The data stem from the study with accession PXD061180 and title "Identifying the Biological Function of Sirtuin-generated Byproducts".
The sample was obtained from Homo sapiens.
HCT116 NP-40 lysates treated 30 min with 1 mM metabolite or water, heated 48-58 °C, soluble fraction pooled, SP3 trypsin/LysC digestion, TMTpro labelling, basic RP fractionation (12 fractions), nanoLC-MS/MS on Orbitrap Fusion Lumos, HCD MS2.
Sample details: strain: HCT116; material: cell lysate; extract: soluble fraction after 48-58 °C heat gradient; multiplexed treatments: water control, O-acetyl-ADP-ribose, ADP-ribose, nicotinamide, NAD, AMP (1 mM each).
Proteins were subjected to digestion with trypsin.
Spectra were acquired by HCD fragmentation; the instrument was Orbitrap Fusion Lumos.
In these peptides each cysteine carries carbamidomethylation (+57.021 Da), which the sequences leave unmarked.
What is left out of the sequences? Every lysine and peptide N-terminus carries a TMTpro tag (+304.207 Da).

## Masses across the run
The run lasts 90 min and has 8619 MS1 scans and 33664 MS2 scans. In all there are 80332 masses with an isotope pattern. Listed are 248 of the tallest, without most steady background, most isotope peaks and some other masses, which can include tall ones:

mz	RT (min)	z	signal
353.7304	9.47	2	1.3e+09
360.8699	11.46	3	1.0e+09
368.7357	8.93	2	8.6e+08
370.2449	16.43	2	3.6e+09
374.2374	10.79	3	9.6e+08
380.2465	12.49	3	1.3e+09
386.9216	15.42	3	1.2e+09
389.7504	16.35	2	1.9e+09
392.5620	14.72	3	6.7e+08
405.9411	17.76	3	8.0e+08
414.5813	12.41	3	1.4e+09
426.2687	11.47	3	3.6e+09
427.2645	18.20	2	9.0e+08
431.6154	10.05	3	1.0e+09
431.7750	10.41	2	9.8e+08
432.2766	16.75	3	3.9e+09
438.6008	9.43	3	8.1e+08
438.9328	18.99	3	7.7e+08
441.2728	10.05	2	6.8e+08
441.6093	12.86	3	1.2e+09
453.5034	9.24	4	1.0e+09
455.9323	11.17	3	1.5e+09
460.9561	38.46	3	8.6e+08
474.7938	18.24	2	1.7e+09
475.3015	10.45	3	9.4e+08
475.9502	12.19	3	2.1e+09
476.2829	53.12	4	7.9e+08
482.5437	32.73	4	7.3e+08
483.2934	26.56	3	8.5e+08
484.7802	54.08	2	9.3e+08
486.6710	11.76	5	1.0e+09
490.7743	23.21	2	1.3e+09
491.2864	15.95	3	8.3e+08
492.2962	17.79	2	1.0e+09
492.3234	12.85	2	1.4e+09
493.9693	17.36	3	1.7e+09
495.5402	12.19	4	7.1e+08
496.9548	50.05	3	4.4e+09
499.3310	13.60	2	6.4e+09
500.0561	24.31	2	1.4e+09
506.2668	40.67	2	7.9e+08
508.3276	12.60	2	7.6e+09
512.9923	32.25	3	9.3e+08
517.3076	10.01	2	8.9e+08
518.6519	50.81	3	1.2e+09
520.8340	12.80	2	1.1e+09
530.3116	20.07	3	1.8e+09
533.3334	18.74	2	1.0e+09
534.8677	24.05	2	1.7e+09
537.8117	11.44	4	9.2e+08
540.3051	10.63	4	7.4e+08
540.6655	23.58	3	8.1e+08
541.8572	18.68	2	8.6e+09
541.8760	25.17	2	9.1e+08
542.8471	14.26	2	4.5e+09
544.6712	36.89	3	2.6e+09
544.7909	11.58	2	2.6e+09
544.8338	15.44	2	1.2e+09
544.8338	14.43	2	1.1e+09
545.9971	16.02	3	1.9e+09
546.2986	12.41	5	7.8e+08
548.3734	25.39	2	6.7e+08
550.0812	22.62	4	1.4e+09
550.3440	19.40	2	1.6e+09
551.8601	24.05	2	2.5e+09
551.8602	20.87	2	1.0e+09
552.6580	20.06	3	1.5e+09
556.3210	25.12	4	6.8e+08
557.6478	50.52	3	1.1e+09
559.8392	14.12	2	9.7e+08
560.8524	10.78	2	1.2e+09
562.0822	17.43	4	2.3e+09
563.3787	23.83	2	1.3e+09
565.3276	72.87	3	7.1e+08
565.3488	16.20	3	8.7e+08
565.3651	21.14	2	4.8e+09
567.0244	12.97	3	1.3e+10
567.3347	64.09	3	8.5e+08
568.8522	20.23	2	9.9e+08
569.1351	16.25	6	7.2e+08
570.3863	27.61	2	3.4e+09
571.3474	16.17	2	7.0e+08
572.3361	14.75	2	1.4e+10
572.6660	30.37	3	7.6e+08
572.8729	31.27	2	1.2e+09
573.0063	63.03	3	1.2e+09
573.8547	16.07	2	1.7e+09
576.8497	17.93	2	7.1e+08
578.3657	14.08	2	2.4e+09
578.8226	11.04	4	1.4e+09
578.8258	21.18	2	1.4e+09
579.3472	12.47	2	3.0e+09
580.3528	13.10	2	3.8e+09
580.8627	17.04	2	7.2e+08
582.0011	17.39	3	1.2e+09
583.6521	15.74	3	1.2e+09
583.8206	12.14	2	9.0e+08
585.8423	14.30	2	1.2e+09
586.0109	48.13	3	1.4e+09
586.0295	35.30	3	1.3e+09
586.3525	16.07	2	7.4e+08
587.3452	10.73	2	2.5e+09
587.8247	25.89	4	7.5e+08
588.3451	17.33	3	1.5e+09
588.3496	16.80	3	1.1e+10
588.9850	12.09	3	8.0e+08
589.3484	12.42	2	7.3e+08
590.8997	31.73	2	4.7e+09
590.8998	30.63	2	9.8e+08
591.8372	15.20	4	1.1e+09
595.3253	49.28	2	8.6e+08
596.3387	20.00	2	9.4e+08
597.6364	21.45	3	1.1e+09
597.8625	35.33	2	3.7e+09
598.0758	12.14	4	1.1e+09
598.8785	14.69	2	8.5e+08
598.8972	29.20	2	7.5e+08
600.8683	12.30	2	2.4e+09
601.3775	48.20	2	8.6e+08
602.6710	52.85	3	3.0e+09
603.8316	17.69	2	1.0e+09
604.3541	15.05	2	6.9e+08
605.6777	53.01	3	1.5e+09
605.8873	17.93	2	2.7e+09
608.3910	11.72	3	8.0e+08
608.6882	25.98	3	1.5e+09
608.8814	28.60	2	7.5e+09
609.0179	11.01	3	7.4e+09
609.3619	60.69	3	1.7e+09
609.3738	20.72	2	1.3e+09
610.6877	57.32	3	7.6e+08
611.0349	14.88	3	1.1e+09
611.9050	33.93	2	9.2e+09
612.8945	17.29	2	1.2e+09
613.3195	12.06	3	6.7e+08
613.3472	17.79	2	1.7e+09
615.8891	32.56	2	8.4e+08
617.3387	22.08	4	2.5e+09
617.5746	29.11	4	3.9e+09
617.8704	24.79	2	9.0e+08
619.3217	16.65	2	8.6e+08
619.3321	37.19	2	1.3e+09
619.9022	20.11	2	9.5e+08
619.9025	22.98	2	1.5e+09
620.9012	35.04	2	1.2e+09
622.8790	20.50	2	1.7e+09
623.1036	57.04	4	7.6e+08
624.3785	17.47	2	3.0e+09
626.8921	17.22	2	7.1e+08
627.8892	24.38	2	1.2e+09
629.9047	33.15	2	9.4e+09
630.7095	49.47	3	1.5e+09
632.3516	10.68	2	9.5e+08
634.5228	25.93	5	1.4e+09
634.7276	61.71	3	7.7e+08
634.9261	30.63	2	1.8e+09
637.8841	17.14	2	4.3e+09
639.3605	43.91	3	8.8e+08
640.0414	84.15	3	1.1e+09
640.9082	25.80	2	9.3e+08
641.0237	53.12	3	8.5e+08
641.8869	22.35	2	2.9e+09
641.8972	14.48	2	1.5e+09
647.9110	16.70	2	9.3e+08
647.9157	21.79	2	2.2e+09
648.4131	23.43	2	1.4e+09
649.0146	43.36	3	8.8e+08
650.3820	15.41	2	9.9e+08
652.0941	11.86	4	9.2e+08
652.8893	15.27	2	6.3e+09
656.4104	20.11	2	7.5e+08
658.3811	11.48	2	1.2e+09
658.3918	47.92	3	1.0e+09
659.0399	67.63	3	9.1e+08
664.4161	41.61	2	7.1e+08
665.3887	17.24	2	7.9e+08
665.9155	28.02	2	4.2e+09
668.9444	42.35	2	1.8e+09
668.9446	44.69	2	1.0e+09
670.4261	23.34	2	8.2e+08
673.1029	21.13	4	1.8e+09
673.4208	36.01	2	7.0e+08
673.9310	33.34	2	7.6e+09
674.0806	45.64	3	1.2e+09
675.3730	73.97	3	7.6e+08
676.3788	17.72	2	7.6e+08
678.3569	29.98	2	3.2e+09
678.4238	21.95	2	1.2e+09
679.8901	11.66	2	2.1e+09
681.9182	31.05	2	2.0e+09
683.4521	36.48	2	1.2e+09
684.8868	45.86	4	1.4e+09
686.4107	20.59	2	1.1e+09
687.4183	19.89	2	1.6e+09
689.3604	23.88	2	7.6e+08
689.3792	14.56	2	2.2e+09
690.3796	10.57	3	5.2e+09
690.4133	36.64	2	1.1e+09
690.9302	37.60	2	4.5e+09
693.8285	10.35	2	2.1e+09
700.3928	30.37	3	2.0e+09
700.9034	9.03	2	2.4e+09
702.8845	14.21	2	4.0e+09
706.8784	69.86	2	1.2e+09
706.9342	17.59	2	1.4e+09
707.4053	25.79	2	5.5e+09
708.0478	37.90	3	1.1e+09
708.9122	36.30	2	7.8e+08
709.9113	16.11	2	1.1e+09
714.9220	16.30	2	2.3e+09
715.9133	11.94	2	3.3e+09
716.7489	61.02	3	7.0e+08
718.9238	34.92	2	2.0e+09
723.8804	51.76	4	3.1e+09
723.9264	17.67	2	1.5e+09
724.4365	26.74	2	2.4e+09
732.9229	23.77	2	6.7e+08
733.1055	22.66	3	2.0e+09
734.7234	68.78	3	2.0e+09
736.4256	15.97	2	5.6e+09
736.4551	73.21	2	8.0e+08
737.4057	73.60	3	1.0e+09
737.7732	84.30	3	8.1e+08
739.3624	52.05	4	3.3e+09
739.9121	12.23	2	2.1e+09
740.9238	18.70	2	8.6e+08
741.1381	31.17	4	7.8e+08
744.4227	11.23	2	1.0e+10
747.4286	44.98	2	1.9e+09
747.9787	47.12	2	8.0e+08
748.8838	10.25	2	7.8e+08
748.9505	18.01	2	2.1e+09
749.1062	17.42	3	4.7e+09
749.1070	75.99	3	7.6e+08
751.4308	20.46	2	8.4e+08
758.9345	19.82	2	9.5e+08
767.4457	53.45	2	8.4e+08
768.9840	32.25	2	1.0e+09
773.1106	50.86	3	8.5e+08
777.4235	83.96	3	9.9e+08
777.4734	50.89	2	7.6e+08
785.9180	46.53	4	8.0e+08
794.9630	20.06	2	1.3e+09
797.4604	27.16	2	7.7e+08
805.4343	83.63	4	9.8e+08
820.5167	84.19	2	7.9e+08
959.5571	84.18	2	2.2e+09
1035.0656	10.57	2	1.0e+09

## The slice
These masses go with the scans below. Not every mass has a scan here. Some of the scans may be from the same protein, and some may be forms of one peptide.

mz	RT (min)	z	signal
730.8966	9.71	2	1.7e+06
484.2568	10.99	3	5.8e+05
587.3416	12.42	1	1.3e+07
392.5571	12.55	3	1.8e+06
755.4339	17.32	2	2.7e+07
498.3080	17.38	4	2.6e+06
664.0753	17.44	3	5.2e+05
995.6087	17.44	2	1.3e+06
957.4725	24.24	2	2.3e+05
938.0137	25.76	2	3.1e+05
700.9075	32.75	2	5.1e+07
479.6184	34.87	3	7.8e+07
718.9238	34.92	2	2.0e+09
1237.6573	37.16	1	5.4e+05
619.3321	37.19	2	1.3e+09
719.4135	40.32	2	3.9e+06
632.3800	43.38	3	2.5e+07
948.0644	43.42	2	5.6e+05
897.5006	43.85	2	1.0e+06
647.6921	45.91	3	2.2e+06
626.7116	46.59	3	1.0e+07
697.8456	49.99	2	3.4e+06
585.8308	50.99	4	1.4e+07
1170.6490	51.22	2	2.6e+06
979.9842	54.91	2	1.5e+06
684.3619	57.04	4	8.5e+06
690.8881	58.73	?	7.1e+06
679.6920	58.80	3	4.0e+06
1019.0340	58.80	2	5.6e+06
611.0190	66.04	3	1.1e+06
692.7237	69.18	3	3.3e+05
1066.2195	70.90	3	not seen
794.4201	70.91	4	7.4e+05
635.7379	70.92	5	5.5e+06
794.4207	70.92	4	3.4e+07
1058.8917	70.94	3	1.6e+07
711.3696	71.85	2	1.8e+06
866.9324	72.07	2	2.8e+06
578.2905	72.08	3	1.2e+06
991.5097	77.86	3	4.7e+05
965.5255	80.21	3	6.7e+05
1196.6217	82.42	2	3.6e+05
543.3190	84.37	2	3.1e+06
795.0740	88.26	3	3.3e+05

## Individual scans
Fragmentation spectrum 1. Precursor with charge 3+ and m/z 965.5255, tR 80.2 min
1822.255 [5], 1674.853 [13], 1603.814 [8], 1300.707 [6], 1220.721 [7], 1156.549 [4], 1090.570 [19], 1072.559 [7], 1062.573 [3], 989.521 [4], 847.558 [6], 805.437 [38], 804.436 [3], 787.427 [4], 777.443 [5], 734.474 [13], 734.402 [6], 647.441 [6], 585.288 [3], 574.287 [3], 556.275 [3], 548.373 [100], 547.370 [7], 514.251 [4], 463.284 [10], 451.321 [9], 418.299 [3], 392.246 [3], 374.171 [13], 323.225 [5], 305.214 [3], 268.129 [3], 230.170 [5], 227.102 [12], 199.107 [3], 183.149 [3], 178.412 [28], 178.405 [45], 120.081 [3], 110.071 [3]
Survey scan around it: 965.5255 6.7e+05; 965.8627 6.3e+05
Rank 1: SAPSSAPSTPLSTDAPEFLSVPK
P(correct): 0.99
Other contenders: none found
Identified fragments:
ion	m/z
immonium F	120.081
int TP	199.107
int PE	227.102
tag ion	305.214
int PEF	374.171
b1	392.246
y1	451.321
b2	463.284
int PLSTD	514.251
y2	548.373
int PEFLS	574.287
int PLSTDA	585.288
y3	647.441
b5	734.402
y4	734.474
a6	777.443
b6-18	787.427
b6	805.437
y5	847.558
b8	989.521
a9	1062.573
b9-18	1072.559
b9	1090.570
y8	1220.721
b11	1300.707
b14	1603.814
b15	1674.853

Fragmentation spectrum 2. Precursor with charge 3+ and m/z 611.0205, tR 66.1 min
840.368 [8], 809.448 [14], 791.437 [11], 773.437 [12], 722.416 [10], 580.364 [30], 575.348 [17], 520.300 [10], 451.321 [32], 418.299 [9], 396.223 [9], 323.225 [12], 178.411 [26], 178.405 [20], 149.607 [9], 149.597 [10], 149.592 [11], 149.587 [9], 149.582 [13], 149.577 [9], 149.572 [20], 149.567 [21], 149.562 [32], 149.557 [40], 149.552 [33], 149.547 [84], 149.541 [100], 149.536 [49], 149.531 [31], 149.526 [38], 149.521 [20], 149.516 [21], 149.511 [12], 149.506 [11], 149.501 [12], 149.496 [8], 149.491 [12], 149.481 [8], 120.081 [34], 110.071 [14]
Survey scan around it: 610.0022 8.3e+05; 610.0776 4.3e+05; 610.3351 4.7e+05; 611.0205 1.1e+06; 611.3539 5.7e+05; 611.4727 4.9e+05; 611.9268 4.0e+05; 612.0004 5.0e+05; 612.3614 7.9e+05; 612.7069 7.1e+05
Rank 1: GVNFSLDTIEK
P(correct): 0.90
Other contenders: none found
Identified fragments:
ion	m/z
immonium F	120.081
y1	451.321
b3	575.348
y2	580.364
b4	722.416
b5-18	791.437
b5	809.448

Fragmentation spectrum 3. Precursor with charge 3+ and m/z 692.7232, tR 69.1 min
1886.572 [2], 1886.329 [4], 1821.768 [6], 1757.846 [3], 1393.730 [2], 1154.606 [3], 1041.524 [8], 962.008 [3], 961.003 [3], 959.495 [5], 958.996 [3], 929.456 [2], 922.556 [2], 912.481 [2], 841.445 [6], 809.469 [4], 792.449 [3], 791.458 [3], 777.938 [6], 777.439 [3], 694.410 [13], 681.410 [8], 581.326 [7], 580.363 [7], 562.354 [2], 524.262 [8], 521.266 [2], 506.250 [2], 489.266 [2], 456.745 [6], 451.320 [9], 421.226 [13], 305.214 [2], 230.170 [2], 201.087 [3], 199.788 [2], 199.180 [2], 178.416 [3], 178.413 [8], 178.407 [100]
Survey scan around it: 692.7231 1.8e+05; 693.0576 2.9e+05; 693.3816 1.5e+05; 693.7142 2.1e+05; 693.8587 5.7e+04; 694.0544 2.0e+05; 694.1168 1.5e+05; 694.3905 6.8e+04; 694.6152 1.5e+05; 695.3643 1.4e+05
Rank 1: EFIM[Oxidation]AELIQTEK
P(correct): 0.80
Other contenders: EFIM[Oxidation]AELLQTEK, probability 0.15
I/L variants: identical fragment masses.
Identified fragments for the first candidate:
ion	m/z
tag ion	305.214
y1	451.320
y2-18	562.354
y2	580.363
b2	581.326
y3	681.410
b3	694.410
y4-18	791.458
y4-17	792.449
y4	809.469
b4	841.445
b5	912.481
y5	922.556
b6	1041.524
b7	1154.606

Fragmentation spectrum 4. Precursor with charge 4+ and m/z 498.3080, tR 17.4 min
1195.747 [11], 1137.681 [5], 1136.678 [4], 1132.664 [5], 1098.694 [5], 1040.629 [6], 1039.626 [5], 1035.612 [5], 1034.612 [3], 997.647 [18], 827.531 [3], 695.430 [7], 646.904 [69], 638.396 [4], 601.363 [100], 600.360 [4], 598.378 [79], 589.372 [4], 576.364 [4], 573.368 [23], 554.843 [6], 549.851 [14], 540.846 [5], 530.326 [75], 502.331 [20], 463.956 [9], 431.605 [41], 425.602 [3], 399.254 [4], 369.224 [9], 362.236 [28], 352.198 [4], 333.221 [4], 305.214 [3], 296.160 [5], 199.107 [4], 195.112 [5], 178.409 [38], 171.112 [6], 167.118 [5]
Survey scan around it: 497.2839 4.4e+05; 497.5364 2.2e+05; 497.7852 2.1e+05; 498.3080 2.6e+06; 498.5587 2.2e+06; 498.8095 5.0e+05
Rank 1: GPAAPPPTPVKPPR
P(correct): 0.99
Other contenders: none found
Identified fragments:
ion	m/z
int PP-28	167.118
int PT-28	171.112
int PP	195.112
int PT	199.107
int PPT	296.160
tag ion	305.214
y6^3	333.221
y3-17	352.198
b1	362.236
y3	369.224
y8^3	399.254
y9^3	431.605
y10^3	463.956
a3	502.331
b3	530.326
y7-18^2	540.846
y7^2	549.851
a4	573.368
y8-18^2	589.372
y8^2	598.378
b4	601.363
y9-17^2	638.396
y9^2	646.904
y10^2	695.430
int PTPVK	827.531
y6	997.647
y7	1098.694
y8	1195.747

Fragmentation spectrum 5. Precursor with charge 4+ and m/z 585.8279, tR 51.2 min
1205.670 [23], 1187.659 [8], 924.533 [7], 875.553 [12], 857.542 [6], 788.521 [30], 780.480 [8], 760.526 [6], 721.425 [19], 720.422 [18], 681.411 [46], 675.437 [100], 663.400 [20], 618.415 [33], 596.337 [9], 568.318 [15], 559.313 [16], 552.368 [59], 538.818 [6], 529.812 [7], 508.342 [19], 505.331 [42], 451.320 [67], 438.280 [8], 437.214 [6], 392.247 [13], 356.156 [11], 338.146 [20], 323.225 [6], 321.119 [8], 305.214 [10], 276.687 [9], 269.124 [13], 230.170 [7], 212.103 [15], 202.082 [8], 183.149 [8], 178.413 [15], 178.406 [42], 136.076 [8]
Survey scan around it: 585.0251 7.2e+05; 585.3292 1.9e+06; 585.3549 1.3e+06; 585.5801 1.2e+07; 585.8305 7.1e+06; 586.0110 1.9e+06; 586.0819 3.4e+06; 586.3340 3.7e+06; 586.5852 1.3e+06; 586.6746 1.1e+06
Rank 1: SLLGLSNSEPNGSVETK
P(correct): 0.99
Other contenders: none found
Identified fragments:
ion	m/z
int SN	202.082
int PN	212.103
int PNG	269.124
y2^2	276.687
tag ion	305.214
int PNGS	356.156
b1	392.247
y1	451.320
b2	505.331
y2	552.368
y8-18^2	559.313
y8^2	568.318
b3	618.415
y3-18	663.400
b4	675.437
y3	681.411
a5	760.526
y4	780.480
b5	788.521
b6-18	857.542
b6	875.553
y6	924.533
b9-18	1187.659
b9	1205.670

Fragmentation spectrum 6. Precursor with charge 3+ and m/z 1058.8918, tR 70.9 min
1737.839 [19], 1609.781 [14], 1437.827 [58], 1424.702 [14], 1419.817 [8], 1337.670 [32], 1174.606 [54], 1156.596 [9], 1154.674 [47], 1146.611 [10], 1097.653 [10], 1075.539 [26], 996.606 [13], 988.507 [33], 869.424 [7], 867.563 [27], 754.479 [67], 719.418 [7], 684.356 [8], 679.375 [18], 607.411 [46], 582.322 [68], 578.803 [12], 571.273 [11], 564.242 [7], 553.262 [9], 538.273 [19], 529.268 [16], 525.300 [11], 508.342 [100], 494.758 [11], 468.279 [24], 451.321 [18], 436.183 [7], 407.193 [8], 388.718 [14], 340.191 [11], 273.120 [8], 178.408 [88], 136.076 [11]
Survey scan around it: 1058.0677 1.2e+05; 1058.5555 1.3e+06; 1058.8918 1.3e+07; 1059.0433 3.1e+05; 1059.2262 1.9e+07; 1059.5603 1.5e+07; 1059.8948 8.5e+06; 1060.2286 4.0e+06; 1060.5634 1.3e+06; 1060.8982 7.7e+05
Rank 1: YGGPPPDSVYSGQQPSVGTEIFVGK
P(correct): 0.99
Other contenders: none found
Identified fragments:
ion	m/z
immonium Y	136.076
int SGQ	273.120
int PPPD	407.193
int YSGQ	436.183
y1	451.321
b1	468.279
y2	508.342
b2	525.300
int PSVGTE	571.273
b3	582.322
y3	607.411
b4	679.375
y11^2	719.418
y4	754.479
y5	867.563
b7	988.507
y6	996.606
b8	1075.539
y7	1097.653
a9	1146.611
y8	1154.674
b9-18	1156.596
b9	1174.606
b10	1337.670
y11-18	1419.817
b11	1424.702
y11	1437.827
b13	1609.781
b14	1737.839

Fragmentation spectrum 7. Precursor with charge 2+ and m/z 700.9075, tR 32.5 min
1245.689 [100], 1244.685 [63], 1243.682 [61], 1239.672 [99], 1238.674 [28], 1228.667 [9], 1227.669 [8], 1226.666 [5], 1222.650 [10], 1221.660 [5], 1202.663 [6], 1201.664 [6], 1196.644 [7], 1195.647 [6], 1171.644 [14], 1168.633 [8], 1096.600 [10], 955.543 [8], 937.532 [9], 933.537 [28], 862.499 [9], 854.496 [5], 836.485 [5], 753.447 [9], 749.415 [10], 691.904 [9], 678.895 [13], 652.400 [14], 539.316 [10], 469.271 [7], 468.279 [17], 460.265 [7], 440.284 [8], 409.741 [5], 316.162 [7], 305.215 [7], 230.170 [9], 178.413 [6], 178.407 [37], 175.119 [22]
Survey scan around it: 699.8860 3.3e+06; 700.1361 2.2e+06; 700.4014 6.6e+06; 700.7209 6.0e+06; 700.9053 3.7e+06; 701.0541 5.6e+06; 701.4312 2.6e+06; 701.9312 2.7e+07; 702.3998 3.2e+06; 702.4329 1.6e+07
Rank 1: YALTTTLSAR
P(correct): 0.99
Other contenders: none found
Identified fragments:
ion	m/z
y1	175.119
tag ion	305.215
y3-17	316.162
a1	440.284
b1	468.279
b2	539.316
b3	652.400
prec-18^2	691.904
y7	749.415
b4	753.447
b5-18	836.485
b5	854.496
y8	862.499
y9	933.537
b6-18	937.532
b6	955.543

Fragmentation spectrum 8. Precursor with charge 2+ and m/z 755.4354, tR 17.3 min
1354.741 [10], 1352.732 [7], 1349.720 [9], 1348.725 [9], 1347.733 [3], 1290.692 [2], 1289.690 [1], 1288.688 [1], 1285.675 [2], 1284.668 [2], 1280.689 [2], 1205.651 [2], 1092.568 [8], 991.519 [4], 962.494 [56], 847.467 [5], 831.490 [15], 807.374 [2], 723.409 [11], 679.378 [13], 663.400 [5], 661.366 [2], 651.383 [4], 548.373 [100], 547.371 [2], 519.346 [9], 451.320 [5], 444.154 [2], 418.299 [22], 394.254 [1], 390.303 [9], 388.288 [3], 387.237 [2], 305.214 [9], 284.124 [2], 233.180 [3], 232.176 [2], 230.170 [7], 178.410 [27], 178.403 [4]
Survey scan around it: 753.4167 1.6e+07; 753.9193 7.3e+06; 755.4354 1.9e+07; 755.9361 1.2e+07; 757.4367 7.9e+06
Rank 1: ITCPADPK
P(correct): 0.99
Other contenders: none found
Identified fragments:
ion	m/z
int PAD	284.124
tag ion	305.214
a1	390.303
b1	418.299
int CPAD	444.154
y1	451.320
b2	519.346
y2	548.373
a3	651.383
b3-18	661.366
y3	663.400
b3	679.378
y5	831.490
b5	847.467
b6	962.494
y6	991.519
y7	1092.568

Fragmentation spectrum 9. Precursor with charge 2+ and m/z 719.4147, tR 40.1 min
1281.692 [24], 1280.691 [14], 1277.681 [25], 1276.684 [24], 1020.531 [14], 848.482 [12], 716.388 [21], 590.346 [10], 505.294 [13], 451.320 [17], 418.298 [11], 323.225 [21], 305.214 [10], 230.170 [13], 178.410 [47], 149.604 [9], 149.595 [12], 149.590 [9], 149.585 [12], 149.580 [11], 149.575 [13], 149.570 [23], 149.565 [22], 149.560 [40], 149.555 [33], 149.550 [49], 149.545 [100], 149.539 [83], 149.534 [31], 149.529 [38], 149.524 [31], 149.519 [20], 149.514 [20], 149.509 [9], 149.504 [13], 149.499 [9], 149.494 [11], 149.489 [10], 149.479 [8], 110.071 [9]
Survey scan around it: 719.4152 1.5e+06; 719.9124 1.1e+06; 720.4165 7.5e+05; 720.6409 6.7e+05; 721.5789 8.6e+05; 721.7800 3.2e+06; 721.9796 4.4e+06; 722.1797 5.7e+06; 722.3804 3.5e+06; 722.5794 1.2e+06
Rank 1: IGN[Deamidated]SYFK
P(correct): 0.35
Other contenders: none found
Identified fragments:
ion	m/z
tag ion	305.214
b1	418.298
y1	451.320
b3	590.346
y4	848.482
y6	1020.531

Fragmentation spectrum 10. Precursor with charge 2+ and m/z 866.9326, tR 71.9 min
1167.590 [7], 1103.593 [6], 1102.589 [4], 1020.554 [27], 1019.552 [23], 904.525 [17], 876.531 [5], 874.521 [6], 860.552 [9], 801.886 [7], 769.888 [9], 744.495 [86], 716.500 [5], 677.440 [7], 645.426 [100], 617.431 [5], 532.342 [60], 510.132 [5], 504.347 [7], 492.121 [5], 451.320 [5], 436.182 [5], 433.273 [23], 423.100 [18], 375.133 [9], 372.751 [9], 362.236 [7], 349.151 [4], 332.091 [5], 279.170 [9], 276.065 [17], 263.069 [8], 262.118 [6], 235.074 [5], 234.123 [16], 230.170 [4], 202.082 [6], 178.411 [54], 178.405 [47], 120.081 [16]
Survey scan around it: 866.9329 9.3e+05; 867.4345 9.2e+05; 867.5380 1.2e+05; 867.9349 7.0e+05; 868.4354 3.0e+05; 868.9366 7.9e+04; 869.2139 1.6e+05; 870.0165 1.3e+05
Rank 1: GAVLVCDM[Oxidation]SSNFL
P(correct): 0.99
Other contenders: none found
Identified fragments:
ion	m/z
immonium F	120.081
int SN	202.082
int NF-28	234.123
int M[Oxidation]S	235.074
int NF	262.118
int DM[Oxidation]	263.069
int CD	276.065
y2	279.170
int SNF	349.151
b1	362.236
int VCD	375.133
int CDM[Oxidation]	423.100
b2	433.273
int SSNF	436.182
a3	504.347
int CDM[Oxidation]S	510.132
b3	532.342
a4	617.431
b4	645.426
a5	716.500
b5	744.495
a6	876.531
b6	904.525
b7	1019.552
b7+i	1020.554
b8-64	1102.589

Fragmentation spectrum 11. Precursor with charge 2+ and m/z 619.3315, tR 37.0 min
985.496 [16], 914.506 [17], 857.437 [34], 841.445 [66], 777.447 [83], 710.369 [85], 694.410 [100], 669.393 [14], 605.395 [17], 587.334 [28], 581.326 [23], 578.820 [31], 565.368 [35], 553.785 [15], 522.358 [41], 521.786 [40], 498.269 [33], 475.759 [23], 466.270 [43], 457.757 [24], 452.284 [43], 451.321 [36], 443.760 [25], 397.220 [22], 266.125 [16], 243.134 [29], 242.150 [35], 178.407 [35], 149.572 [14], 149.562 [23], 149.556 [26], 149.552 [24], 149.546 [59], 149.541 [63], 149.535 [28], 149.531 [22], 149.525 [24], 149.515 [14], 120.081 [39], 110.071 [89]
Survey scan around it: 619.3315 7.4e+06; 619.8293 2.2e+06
Rank 1: FLEM[Oxidation]HQL
P(correct): 0.99
Other contenders: none found
Identified fragments:
ion	m/z
immonium H	110.071
immonium F	120.081
y2-18	242.150
y2-17	243.134
y3	397.220
b1	452.284
b6^2	553.785
b2	565.368
prec-64^2	587.334
b3	694.410
b4-64	777.447
b4	841.445
b5-64	914.506
Probably mixed in: FEEFQTTM[Oxidation]AK (3+, m/z 619.33): y1 451.321, y2 522.358, b2 581.326, y3 669.393, b3 710.369, b4 857.437, b5 985.496

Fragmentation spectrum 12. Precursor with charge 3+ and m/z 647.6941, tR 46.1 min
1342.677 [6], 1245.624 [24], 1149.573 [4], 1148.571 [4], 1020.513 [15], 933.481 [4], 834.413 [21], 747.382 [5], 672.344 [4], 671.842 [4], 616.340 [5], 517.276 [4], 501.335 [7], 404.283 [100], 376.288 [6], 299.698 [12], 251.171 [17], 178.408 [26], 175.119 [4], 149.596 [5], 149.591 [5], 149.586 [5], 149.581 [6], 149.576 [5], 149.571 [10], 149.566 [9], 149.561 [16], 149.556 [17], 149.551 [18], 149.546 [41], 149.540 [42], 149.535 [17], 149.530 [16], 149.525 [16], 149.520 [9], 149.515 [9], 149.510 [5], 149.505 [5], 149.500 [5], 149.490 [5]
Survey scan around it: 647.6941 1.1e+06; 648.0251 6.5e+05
Rank 1: none found
Several fragments fit a peptide of similar m/z: VPPPPQSVSMAEQLR (3+, m/z 647.36): y1 175.119, b2 501.335, y5 616.340, y6 747.382, y7 834.413, y8 933.481, y9 1020.513, y10 1148.571, y11 1245.624, y12 1342.677

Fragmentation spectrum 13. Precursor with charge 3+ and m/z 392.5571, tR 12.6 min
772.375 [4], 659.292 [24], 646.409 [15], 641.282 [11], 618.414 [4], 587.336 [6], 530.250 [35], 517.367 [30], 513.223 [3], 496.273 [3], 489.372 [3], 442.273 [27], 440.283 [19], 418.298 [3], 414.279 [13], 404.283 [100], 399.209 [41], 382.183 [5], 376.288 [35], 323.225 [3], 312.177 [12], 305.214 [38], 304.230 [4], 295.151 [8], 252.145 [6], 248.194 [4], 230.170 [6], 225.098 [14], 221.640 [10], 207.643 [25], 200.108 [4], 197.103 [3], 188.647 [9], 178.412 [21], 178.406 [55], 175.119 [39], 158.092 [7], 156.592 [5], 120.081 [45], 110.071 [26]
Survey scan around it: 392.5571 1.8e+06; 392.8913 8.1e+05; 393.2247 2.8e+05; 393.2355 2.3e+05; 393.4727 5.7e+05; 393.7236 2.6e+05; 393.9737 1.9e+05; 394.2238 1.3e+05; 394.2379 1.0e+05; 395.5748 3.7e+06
Rank 1: VLEMSHR
P(correct): 0.99
Other contenders: none found
Identified fragments:
ion	m/z
immonium H	110.071
y2^2	156.592
y1-17	158.092
y1	175.119
int SH-28	197.103
y3^2	200.108
int SH	225.098
y2-17	295.151
tag ion	305.214
y2	312.177
a1	376.288
y3-17	382.183
y3	399.209
b1	404.283
a2	489.372
y4-17	513.223
b2	517.367
y4	530.250
a3	618.414
y5-18	641.282
b3	646.409
y5	659.292
y6	772.375

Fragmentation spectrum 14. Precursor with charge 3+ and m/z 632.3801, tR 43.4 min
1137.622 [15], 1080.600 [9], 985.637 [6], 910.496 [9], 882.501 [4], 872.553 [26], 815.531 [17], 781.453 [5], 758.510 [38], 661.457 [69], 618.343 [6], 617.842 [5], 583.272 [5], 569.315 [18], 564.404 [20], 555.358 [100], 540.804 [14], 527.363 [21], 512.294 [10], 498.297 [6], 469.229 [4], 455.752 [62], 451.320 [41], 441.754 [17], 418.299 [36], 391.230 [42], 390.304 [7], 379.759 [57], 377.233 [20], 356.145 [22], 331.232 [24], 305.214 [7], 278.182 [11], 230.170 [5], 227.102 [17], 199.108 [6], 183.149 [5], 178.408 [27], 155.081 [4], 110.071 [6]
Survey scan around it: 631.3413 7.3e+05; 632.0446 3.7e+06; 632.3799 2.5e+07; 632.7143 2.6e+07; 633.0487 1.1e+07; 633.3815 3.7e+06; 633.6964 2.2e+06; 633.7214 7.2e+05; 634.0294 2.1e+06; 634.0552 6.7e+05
Rank 1: LHPEELGGPPLK
P(correct): 0.99
Other contenders: none found
Identified fragments:
ion	m/z
immonium H	110.071
int GP	155.081
int PE-28	199.108
int PE	227.102
b2^2	278.182
tag ion	305.214
y3^2	331.232
int PEE	356.145
y4^2	379.759
a1	390.304
b4^2	391.230
b1	418.299
y1	451.320
b5^2	455.752
int PEEL	469.229
b6^2	512.294
a2	527.363
b7^2	540.804
b2	555.358
y2	564.404
b8^2	569.315
int PEELGG	583.272
b9^2	617.842
b9^2+i	618.343
y3	661.457
y4	758.510
b4	781.453
y5	815.531
y6	872.553
a5	882.501
b5	910.496
y7	985.637
b7	1080.600
b8	1137.622

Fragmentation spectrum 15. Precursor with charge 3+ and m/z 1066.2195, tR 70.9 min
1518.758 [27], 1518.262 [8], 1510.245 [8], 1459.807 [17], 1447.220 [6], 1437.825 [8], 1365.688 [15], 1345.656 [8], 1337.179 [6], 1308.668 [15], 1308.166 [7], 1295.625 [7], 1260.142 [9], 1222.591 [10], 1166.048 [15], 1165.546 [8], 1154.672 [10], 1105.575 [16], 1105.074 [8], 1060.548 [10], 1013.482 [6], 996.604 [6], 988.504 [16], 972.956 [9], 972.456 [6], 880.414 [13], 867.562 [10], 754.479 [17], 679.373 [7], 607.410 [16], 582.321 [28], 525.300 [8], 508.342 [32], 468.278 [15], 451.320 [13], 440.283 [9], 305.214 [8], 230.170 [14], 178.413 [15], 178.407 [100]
Rank 1: no confident match

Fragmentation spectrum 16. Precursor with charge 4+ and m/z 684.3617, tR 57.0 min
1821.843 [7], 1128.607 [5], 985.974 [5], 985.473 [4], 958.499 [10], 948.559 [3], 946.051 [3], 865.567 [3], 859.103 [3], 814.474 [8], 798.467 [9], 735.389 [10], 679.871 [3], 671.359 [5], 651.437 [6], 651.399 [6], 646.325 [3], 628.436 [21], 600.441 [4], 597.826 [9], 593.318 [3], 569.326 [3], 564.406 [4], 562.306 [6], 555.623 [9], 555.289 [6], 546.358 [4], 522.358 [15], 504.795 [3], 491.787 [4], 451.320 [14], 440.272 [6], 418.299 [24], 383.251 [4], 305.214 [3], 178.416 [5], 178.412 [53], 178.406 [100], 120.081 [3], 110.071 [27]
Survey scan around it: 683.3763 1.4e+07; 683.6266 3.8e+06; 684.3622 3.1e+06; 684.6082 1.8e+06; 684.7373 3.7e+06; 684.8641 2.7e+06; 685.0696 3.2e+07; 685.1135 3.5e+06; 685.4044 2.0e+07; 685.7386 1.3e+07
Rank 1: IPLHNEDAFQHGICFEAK
P(correct): 0.99
Other contenders: none found
Identified fragments:
ion	m/z
immonium H	110.071
immonium F	120.081
tag ion	305.214
b4^2	383.251
b1	418.299
b5^2	440.272
y1	451.320
b6^2	504.795
y2	522.358
b12^3	555.289
b12^3+i	555.623
b7^2	562.306
b8^2	597.826
a3	600.441
b3	628.436
b14^3	646.325
y3	651.399
b9^2	671.359
b10^2	735.389
y4	798.467
y5	958.499
y14^2	985.473
y14^2+i	985.974
y7	1128.607

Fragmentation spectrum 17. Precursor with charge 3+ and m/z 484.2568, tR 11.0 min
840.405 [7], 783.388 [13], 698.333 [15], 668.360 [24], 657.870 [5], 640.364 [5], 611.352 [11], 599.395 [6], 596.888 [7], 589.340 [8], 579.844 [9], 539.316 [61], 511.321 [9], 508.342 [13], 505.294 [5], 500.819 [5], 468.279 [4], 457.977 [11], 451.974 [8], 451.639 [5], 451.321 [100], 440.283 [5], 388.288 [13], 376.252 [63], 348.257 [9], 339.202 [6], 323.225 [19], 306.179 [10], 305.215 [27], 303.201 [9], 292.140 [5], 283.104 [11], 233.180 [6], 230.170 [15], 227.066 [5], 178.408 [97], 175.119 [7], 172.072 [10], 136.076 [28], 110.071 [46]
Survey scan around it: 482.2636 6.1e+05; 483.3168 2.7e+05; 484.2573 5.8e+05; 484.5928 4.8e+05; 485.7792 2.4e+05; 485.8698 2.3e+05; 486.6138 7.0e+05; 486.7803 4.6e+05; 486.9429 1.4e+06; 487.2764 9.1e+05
Rank 1: AYEDGCK
P(correct): 0.98
Other contenders: none found
Identified fragments:
ion	m/z
immonium Y	136.076
tag ion	305.215
y2^2	306.179
a1	348.257
b1	376.252
y1	451.321
a2	511.321
b2	539.316
y2	611.352
a3	640.364
b3	668.360
b4	783.388
b5	840.405

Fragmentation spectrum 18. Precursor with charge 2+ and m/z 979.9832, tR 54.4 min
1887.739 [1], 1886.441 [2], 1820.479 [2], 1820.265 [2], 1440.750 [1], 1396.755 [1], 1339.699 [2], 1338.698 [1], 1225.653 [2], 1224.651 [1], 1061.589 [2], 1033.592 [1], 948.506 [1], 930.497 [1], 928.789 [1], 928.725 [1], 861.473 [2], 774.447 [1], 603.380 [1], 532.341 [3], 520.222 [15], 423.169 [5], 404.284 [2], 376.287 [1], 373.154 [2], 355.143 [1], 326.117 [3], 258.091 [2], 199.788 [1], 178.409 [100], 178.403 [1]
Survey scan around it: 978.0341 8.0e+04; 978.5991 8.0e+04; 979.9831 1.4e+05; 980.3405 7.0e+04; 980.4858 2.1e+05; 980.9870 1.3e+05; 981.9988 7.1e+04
Rank 1: VQAGNSSLYNTPPCF
P(correct): 0.99
Other contenders: none found
Identified fragments:
ion	m/z
y2	326.117
int PPC	355.143
a1	376.287
b1	404.284
y3	423.169
y4	520.222
b2	532.341
b3	603.380
b5	774.447
b6	861.473
b7-18	930.497
b7	948.506
a8	1033.592
b8	1061.589
b9	1224.651
b10	1338.698

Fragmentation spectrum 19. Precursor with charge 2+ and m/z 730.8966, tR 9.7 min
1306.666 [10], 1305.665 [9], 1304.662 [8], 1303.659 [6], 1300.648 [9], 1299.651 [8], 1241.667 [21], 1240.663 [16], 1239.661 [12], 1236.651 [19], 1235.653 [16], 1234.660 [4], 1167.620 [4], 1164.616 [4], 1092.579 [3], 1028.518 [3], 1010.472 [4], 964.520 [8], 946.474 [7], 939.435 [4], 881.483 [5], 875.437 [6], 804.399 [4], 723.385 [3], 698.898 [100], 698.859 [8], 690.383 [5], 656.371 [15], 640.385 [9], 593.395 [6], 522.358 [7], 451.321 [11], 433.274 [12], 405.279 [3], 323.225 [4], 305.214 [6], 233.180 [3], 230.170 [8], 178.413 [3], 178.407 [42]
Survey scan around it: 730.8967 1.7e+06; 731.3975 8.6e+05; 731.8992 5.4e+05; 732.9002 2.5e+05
Rank 1: QM[Oxidation]CQAAK
P(correct): 0.90
Other contenders: none found
Identified fragments:
ion	m/z
tag ion	305.214
a1	405.279
b1	433.274
y1	451.321
y2	522.358
y3	593.395
prec-64^2	698.898
b4-64	804.399
b5-64	875.437
y5	881.483
b5	939.435
b6-64	946.474
y6-64	964.520
b6	1010.472
y6	1028.518

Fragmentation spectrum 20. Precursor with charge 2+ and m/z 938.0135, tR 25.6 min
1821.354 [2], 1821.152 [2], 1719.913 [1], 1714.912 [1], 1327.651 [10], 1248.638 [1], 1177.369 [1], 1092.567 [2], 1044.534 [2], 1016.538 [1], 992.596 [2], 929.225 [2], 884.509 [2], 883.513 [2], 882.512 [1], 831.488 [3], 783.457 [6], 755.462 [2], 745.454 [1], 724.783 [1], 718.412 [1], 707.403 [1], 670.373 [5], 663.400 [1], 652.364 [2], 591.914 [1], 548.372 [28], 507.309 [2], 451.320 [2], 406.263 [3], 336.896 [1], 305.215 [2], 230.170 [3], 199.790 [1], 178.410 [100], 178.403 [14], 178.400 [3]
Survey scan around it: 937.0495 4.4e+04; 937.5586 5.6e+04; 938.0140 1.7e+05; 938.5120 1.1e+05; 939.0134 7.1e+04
Against scan 8, the neutral mass is about 365.16 Da heavier. Shared peaks include that scan's y1, y2, y3, y5 and y7. Moved by the same mass: scan 8's b1 to 783.457 (b4 here), b2 to 884.509 (b5 here), b3 to 1044.534 (b6 here), b6 to 1327.651 (b9 here).
Rank 1: TTYITCPADPK
P(correct): 0.99
Other contenders: none found
Identified fragments:
ion	m/z
tag ion	305.215
b1	406.263
y1	451.320
b2	507.309
y2	548.372
b3-18	652.364
y3	663.400
b3	670.373
a4	755.462
b4	783.457
y5	831.488
b5	884.509
a6	1016.538
b6	1044.534
y7	1092.567
b9	1327.651

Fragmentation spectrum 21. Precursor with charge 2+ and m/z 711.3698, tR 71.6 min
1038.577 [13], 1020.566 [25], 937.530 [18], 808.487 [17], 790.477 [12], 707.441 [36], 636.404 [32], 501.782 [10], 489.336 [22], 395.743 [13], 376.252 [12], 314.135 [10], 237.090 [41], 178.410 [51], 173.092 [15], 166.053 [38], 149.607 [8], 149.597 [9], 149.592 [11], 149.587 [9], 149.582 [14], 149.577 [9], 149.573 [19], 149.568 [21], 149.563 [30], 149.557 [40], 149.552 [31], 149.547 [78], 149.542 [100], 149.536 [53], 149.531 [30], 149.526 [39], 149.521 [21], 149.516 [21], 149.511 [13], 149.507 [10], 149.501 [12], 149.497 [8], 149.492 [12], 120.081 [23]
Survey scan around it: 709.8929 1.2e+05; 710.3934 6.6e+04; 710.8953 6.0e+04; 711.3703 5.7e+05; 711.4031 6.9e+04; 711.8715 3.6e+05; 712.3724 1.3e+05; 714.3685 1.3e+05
Rank 1: ALFATETFAM[Oxidation]
P(correct): 0.99
Other contenders: none found
Identified fragments:
ion	m/z
immonium F	120.081
y1	166.053
y2-64	173.092
y2	237.090
b1	376.252
b2	489.336
b3	636.404
b4	707.441
b5-18	790.477
b5	808.487
b6	937.530
b7-18	1020.566
b7	1038.577

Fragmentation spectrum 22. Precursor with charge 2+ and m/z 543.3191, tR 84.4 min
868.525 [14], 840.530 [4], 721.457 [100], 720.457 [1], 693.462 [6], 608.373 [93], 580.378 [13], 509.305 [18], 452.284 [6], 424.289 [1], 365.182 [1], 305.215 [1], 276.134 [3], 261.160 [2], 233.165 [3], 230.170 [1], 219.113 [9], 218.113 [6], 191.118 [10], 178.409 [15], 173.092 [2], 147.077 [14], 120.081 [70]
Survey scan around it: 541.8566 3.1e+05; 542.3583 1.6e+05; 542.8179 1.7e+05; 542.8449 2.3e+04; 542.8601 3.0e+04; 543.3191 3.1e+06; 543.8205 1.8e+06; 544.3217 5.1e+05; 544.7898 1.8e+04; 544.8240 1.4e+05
Rank 1: FGVIFAGA
P(correct): 0.99
Other contenders: none found
Identified fragments:
ion	m/z
immonium F	120.081
y2	147.077
int FA-28	191.118
y3	218.113
int FA	219.113
int IF-28	233.165
int IF	261.160
int FAG	276.134
tag ion	305.215
y4	365.182
a1	424.289
b1	452.284
b2	509.305
a3	580.378
b3	608.373
a4	693.462
b4	721.457
a5	840.530
b5	868.525

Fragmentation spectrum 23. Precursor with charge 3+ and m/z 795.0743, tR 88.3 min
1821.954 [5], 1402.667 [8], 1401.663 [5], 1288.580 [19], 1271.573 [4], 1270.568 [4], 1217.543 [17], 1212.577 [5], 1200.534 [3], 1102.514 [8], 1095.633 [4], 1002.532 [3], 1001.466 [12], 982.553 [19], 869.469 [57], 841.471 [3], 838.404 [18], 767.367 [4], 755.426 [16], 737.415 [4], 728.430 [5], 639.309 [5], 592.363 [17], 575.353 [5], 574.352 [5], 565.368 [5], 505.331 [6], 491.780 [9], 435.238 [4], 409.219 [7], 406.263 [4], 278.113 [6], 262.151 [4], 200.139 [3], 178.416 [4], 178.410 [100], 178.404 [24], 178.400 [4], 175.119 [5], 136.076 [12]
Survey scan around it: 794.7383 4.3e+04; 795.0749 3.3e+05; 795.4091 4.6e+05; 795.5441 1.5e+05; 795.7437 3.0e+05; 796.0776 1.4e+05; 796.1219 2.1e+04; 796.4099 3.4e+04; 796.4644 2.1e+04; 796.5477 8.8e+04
Rank 1: TVSYNILADTYAQTEFSR
P(correct): 0.99
Other contenders: none found
Identified fragments:
ion	m/z
immonium Y	136.076
y1	175.119
y2	262.151
int YN	278.113
b1	406.263
y3	409.219
b2	505.331
b3-18	574.352
b3	592.363
y5	639.309
b4-18	737.415
b4	755.426
y6	767.367
y7	838.404
a5	841.471
b5	869.469
b6	982.553
y8	1001.466
b7	1095.633
y9	1102.514
y10	1217.543
y11-18	1270.568
y11-18+i	1271.573
y11	1288.580
y12	1401.663
y12+i	1402.667

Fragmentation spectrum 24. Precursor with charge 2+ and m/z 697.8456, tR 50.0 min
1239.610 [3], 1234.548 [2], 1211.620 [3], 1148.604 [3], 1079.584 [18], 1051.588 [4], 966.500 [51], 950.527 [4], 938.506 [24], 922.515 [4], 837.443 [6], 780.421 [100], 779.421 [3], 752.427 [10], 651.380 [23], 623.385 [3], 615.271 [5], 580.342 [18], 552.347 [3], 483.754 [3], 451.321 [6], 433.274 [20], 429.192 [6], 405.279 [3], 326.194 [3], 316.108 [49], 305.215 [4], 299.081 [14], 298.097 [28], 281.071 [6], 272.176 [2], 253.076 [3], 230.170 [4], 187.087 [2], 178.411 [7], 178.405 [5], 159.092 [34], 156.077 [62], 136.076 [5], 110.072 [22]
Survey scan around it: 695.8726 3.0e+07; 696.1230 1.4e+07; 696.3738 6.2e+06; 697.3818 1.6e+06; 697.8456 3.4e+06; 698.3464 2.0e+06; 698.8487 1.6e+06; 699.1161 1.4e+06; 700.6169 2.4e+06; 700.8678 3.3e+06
Rank 1: QFAEWICH
P(correct): 0.99
Other contenders: none found
Identified fragments:
ion	m/z
immonium H	110.072
y1	156.077
immonium W	159.092
y2-18	298.097
tag ion	305.215
y2	316.108
a1	405.279
y3	429.192
b1	433.274
a2	552.347
b2	580.342
y4	615.271
a3	623.385
b3	651.380
a4	752.427
b4	780.421
a5	938.506
b5	966.500
a6	1051.588
b6	1079.584
a7	1211.620
b7	1239.610

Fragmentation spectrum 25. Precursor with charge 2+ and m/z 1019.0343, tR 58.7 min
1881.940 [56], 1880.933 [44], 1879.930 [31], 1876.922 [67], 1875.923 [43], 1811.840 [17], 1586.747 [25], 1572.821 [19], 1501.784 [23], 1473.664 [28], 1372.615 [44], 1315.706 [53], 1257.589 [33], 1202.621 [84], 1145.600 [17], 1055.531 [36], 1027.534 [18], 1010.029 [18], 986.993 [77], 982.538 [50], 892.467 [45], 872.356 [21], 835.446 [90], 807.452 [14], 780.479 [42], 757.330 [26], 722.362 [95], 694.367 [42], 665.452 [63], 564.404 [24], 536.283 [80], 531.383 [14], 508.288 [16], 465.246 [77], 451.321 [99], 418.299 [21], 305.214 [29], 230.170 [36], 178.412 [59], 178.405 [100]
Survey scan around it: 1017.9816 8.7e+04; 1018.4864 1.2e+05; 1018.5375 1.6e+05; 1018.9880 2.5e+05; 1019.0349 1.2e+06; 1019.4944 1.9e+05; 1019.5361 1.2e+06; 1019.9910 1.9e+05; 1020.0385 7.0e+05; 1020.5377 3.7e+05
Rank 1: CAWLGYSDDTLK
P(correct): 0.99
Other contenders: none found
Identified fragments:
ion	m/z
tag ion	305.214
y1	451.321
b1	465.246
a2	508.288
b2	536.283
y2	564.404
y3	665.452
a3	694.367
b3	722.362
y4	780.479
a4	807.452
b4	835.446
b5	892.467
y6	982.538
prec-18^2	1010.029
a6	1027.534
b6	1055.531
y7	1145.600
y8	1202.621
b8	1257.589
y9	1315.706
b9	1372.615
b10	1473.664
y10	1501.784
y11	1572.821
b11	1586.747

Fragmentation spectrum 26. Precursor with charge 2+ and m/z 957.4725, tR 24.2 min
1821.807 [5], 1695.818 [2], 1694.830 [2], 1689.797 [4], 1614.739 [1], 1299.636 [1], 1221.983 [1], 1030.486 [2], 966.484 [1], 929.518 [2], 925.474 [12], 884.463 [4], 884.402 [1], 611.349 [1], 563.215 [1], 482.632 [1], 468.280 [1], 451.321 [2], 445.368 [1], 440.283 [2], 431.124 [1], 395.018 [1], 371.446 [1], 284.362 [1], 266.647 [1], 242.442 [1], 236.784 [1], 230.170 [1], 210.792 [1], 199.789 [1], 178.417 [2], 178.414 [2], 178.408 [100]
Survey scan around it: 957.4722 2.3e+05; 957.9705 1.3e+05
Rank 1: YM[Oxidation]SNVDSWCK
P(correct): 0.90
Other contenders: none found
Identified fragments:
ion	m/z
a1	440.283
y1	451.321
b1	468.280
y2	611.349
y4	884.463
prec-64^2	925.474
b6-64	966.484
b6	1030.486
y8	1299.636

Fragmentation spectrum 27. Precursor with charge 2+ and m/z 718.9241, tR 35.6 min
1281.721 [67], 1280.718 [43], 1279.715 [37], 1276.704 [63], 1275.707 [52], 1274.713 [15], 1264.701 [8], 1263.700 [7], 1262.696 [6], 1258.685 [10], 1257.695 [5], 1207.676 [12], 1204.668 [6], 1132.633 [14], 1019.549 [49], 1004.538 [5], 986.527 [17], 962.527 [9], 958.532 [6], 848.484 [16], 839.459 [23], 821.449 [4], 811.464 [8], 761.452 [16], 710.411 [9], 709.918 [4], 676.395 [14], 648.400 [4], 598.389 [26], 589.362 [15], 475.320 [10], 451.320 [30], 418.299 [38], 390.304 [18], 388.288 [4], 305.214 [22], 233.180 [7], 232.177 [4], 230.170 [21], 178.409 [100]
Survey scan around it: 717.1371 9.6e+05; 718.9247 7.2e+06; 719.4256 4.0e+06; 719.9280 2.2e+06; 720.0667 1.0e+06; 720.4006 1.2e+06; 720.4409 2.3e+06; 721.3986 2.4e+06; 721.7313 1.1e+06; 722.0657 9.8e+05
Rank 1: IGNSYFK
P(correct): 0.99
Other contenders: none found
Identified fragments:
ion	m/z
tag ion	305.214
a1	390.304
b1	418.299
y1	451.320
b2	475.320
b3	589.362
y2	598.389
a4	648.400
b4	676.395
prec-18^2	709.918
prec-17^2	710.411
y3	761.452
a5	811.464
b5-18	821.449
b5	839.459
y4	848.484
a6	958.532
y5	962.527
b6	986.527
y6	1019.549

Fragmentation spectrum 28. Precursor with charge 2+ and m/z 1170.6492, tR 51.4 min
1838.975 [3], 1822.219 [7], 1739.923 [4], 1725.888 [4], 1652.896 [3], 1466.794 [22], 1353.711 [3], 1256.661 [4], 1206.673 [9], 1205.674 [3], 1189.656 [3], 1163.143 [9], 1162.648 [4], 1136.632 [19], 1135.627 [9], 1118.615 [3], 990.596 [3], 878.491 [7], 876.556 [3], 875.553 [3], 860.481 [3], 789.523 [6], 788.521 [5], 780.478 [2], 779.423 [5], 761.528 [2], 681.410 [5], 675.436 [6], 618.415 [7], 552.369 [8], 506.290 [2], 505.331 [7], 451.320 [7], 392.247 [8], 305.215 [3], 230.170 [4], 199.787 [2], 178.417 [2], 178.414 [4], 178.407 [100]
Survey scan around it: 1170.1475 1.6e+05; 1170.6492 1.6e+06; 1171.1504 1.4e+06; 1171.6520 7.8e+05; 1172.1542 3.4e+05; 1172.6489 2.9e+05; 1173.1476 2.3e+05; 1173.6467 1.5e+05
Same neutral mass as scan 5, in a different charge state and at about the same time. Shared peaks include scan 5's b4, b5, b6, b9, y1, y2, y3 and y4.
Rank 1: SLLGLSNSEPNGSVETK
P(correct): 0.99
Other contenders: none found
Identified fragments:
ion	m/z
tag ion	305.215
b1	392.247
y1	451.320
b2	505.331
y2	552.369
b3	618.415
b4	675.436
y3	681.410
y4	780.478
b5	788.521
b6	875.553
y8	1135.627
b9	1205.674

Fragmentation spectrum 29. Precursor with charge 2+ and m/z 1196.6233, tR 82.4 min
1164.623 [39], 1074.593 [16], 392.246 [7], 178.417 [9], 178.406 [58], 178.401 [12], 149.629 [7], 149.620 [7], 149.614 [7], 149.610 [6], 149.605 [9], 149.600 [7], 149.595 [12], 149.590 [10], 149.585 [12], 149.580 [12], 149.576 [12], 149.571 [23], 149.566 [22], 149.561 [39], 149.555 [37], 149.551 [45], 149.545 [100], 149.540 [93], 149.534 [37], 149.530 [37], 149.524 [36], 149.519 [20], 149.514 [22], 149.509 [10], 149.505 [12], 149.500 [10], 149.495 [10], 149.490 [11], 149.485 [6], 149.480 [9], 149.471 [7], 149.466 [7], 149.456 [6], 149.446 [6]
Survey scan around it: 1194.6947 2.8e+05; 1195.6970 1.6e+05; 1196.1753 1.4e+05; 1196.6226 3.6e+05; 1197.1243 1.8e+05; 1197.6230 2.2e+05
Rank 1: SISM[Oxidation]TTFTEPEVVFLQSR
P(correct): 0.60
Other contenders: none found
Identified fragments:
ion	m/z
b1	392.246
y9	1074.593
prec-64^2	1164.623

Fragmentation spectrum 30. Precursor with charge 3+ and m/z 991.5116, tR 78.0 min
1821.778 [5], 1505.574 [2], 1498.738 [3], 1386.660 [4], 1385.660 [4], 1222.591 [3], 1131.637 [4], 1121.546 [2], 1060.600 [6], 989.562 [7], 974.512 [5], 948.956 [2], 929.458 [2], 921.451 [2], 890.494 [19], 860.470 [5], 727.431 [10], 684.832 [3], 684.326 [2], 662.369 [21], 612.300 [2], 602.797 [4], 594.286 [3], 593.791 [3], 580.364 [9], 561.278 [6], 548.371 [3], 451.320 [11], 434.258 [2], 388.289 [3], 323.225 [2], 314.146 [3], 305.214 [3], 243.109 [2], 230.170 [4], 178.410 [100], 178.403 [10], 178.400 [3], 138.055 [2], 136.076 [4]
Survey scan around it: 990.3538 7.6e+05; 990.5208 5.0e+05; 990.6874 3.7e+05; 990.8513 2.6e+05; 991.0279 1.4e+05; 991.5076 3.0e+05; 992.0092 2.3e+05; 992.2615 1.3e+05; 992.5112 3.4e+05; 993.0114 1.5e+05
Rank 1: ELDPTNM[Oxidation]TYITNQAAVYFEK
P(correct): 0.99
Other contenders: none found
Identified fragments:
ion	m/z
immonium Y	136.076
tag ion	305.214
int NQA	314.146
b1	434.258
y1	451.320
y2	580.364
b3	662.369
y3	727.431
b5	860.470
y4	890.494
b6	974.512
y5	989.562
y6	1060.600
b7	1121.546
y7	1131.637
b8	1222.591
b9	1385.660
b9+i	1386.660
b10	1498.738

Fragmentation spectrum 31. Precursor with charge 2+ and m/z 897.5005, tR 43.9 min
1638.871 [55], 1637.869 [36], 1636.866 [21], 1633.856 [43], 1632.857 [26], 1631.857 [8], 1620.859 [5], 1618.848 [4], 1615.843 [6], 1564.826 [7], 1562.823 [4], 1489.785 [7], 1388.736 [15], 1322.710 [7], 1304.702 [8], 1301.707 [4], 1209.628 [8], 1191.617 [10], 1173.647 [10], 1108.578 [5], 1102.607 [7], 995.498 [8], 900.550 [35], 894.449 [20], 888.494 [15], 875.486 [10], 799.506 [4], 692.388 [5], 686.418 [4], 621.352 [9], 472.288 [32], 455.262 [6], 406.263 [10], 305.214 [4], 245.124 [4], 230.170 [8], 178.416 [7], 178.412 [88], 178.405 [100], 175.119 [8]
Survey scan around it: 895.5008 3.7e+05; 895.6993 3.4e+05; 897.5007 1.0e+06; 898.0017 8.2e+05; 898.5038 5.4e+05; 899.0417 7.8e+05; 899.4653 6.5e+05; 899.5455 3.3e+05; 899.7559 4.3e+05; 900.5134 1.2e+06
Rank 1: TSQASDTLTIPLSR
P(correct): 0.99
Other contenders: none found
Identified fragments:
ion	m/z
y1	175.119
y2-17	245.124
tag ion	305.214
b1	406.263
y4-17	455.262
y4	472.288
b3	621.352
y6	686.418
b4	692.388
y7	799.506
prec-18^2	888.494
b6	894.449
y8	900.550
b7	995.498
y10	1102.607
b8	1108.578
y11	1173.647
b9-18	1191.617
b9	1209.628
y12	1301.707
b10-18	1304.702
b10	1322.710
y13	1388.736

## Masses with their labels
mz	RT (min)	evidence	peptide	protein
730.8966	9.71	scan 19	QM[Oxidation]CQAAK	MTREX
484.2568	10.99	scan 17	AYEDGCK	STIP1
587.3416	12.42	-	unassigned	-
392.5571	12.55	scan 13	VLEMSHR	PSAT1
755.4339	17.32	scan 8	ITCPADPK	CFAP20
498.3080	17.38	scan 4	GPAAPPPTPVKPPR	CAVIN3
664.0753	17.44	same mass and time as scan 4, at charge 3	GPAAPPPTPVKPPR	CAVIN3
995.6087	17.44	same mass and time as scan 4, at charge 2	GPAAPPPTPVKPPR	CAVIN3
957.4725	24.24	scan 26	YM[Oxidation]SNVDSWCK	TRIO
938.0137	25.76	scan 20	TTYITCPADPK	CFAP20
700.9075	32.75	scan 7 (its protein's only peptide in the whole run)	YALTTTLSAR	MYG1 (rests on one peptide)
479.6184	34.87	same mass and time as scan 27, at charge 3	IGNSYFK	STIP1
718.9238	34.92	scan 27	IGNSYFK	STIP1
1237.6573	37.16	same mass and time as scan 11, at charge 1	FLEM[Oxidation]HQL	PSAT1
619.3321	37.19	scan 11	FLEM[Oxidation]HQL	PSAT1
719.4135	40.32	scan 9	IGN[Deamidated]SYFK (only a guess)	STIP1, if the peptide is right
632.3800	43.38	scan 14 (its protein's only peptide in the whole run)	LHPEELGGPPLK	NAB2 (rests on one peptide)
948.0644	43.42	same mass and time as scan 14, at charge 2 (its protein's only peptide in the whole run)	LHPEELGGPPLK	NAB2 (rests on one peptide)
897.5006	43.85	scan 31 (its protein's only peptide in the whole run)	TSQASDTLTIPLSR	HECTD4 (rests on one peptide)
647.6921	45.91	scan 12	unassigned	-
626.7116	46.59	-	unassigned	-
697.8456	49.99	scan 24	QFAEWICH	MTREX
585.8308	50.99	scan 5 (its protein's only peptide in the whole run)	SLLGLSNSEPNGSVETK	STRN3 (rests on one peptide)
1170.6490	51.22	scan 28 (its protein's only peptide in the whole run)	SLLGLSNSEPNGSVETK	STRN3 (rests on one peptide)
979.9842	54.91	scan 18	VQAGNSSLYNTPPCF	PSAT1
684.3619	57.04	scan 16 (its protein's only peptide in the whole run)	IPLHNEDAFQHGICFEAK	NOS1AP (rests on one peptide)
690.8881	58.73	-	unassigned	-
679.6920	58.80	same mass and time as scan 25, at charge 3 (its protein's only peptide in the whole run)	CAWLGYSDDTLK	ENOSF1 (rests on one peptide)
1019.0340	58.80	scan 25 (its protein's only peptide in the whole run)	CAWLGYSDDTLK	ENOSF1 (rests on one peptide)
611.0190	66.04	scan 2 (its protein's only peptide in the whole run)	GVNFSLDTIEK	CDNF (rests on one peptide)
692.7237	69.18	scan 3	EFIM[Oxidation]AELIQTEK (I or L uncertain)	TRIO (or a close relative)
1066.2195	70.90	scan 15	unassigned	-
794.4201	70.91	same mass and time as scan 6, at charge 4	YGGPPPDSVYSGQQPSVGTEIFVGK	SYNCRIP
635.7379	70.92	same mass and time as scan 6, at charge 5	YGGPPPDSVYSGQQPSVGTEIFVGK	SYNCRIP
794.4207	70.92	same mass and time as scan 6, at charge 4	YGGPPPDSVYSGQQPSVGTEIFVGK	SYNCRIP
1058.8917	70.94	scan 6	YGGPPPDSVYSGQQPSVGTEIFVGK	SYNCRIP
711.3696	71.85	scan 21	ALFATETFAM[Oxidation]	MTREX
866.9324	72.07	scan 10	GAVLVCDM[Oxidation]SSNFL	PSAT1
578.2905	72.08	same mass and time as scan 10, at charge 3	GAVLVCDM[Oxidation]SSNFL	PSAT1
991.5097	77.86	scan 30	ELDPTNM[Oxidation]TYITNQAAVYFEK	STIP1
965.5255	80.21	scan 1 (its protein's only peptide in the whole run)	SAPSSAPSTPLSTDAPEFLSVPK	PITPNC1 (rests on one peptide)
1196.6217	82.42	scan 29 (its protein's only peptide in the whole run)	SISM[Oxidation]TTFTEPEVVFLQSR (uncertain)	AGFG2, if the peptide is right (rests on one peptide)
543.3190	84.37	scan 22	FGVIFAGA	PSAT1
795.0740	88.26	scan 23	TVSYNILADTYAQTEFSR	PDE12

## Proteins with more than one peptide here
- Scans 3 and 26: 2 peptides of Triple functional domain protein (TRIO, O75962). These scans cover residues 457-466 and 1294-1305 of its 3097 residues. 1 of the peptides could also come from a close relative.
- Scans 8 and 20: 2 peptides of Cilia- and flagella-associated protein 20 (CFAP20, Q9Y6A4). These scans cover residues 56-66 of its 193 residues.
- Scans 10, 11, 13, 18 and 22: 5 peptides of Phosphoserine aminotransferase (PSAT1, Q9Y617). These scans cover residues 39-45, 170-182, 191-198, 232-246 and 364-370 of its 370 residues.
- Scans 17, 27 and 30: 3 peptides of Stress-induced-phosphoprotein 1 (STIP1, P31948). These scans cover residues 57-63, 253-272 and 306-312 of its 543 residues. Scan 9 may belong here too.
- Scans 19, 21 and 24: 3 peptides of Exosome RNA helicase MTR4 (MTREX, P42285). These scans cover residues 291-298, 478-487 and 1006-1012 of its 1042 residues.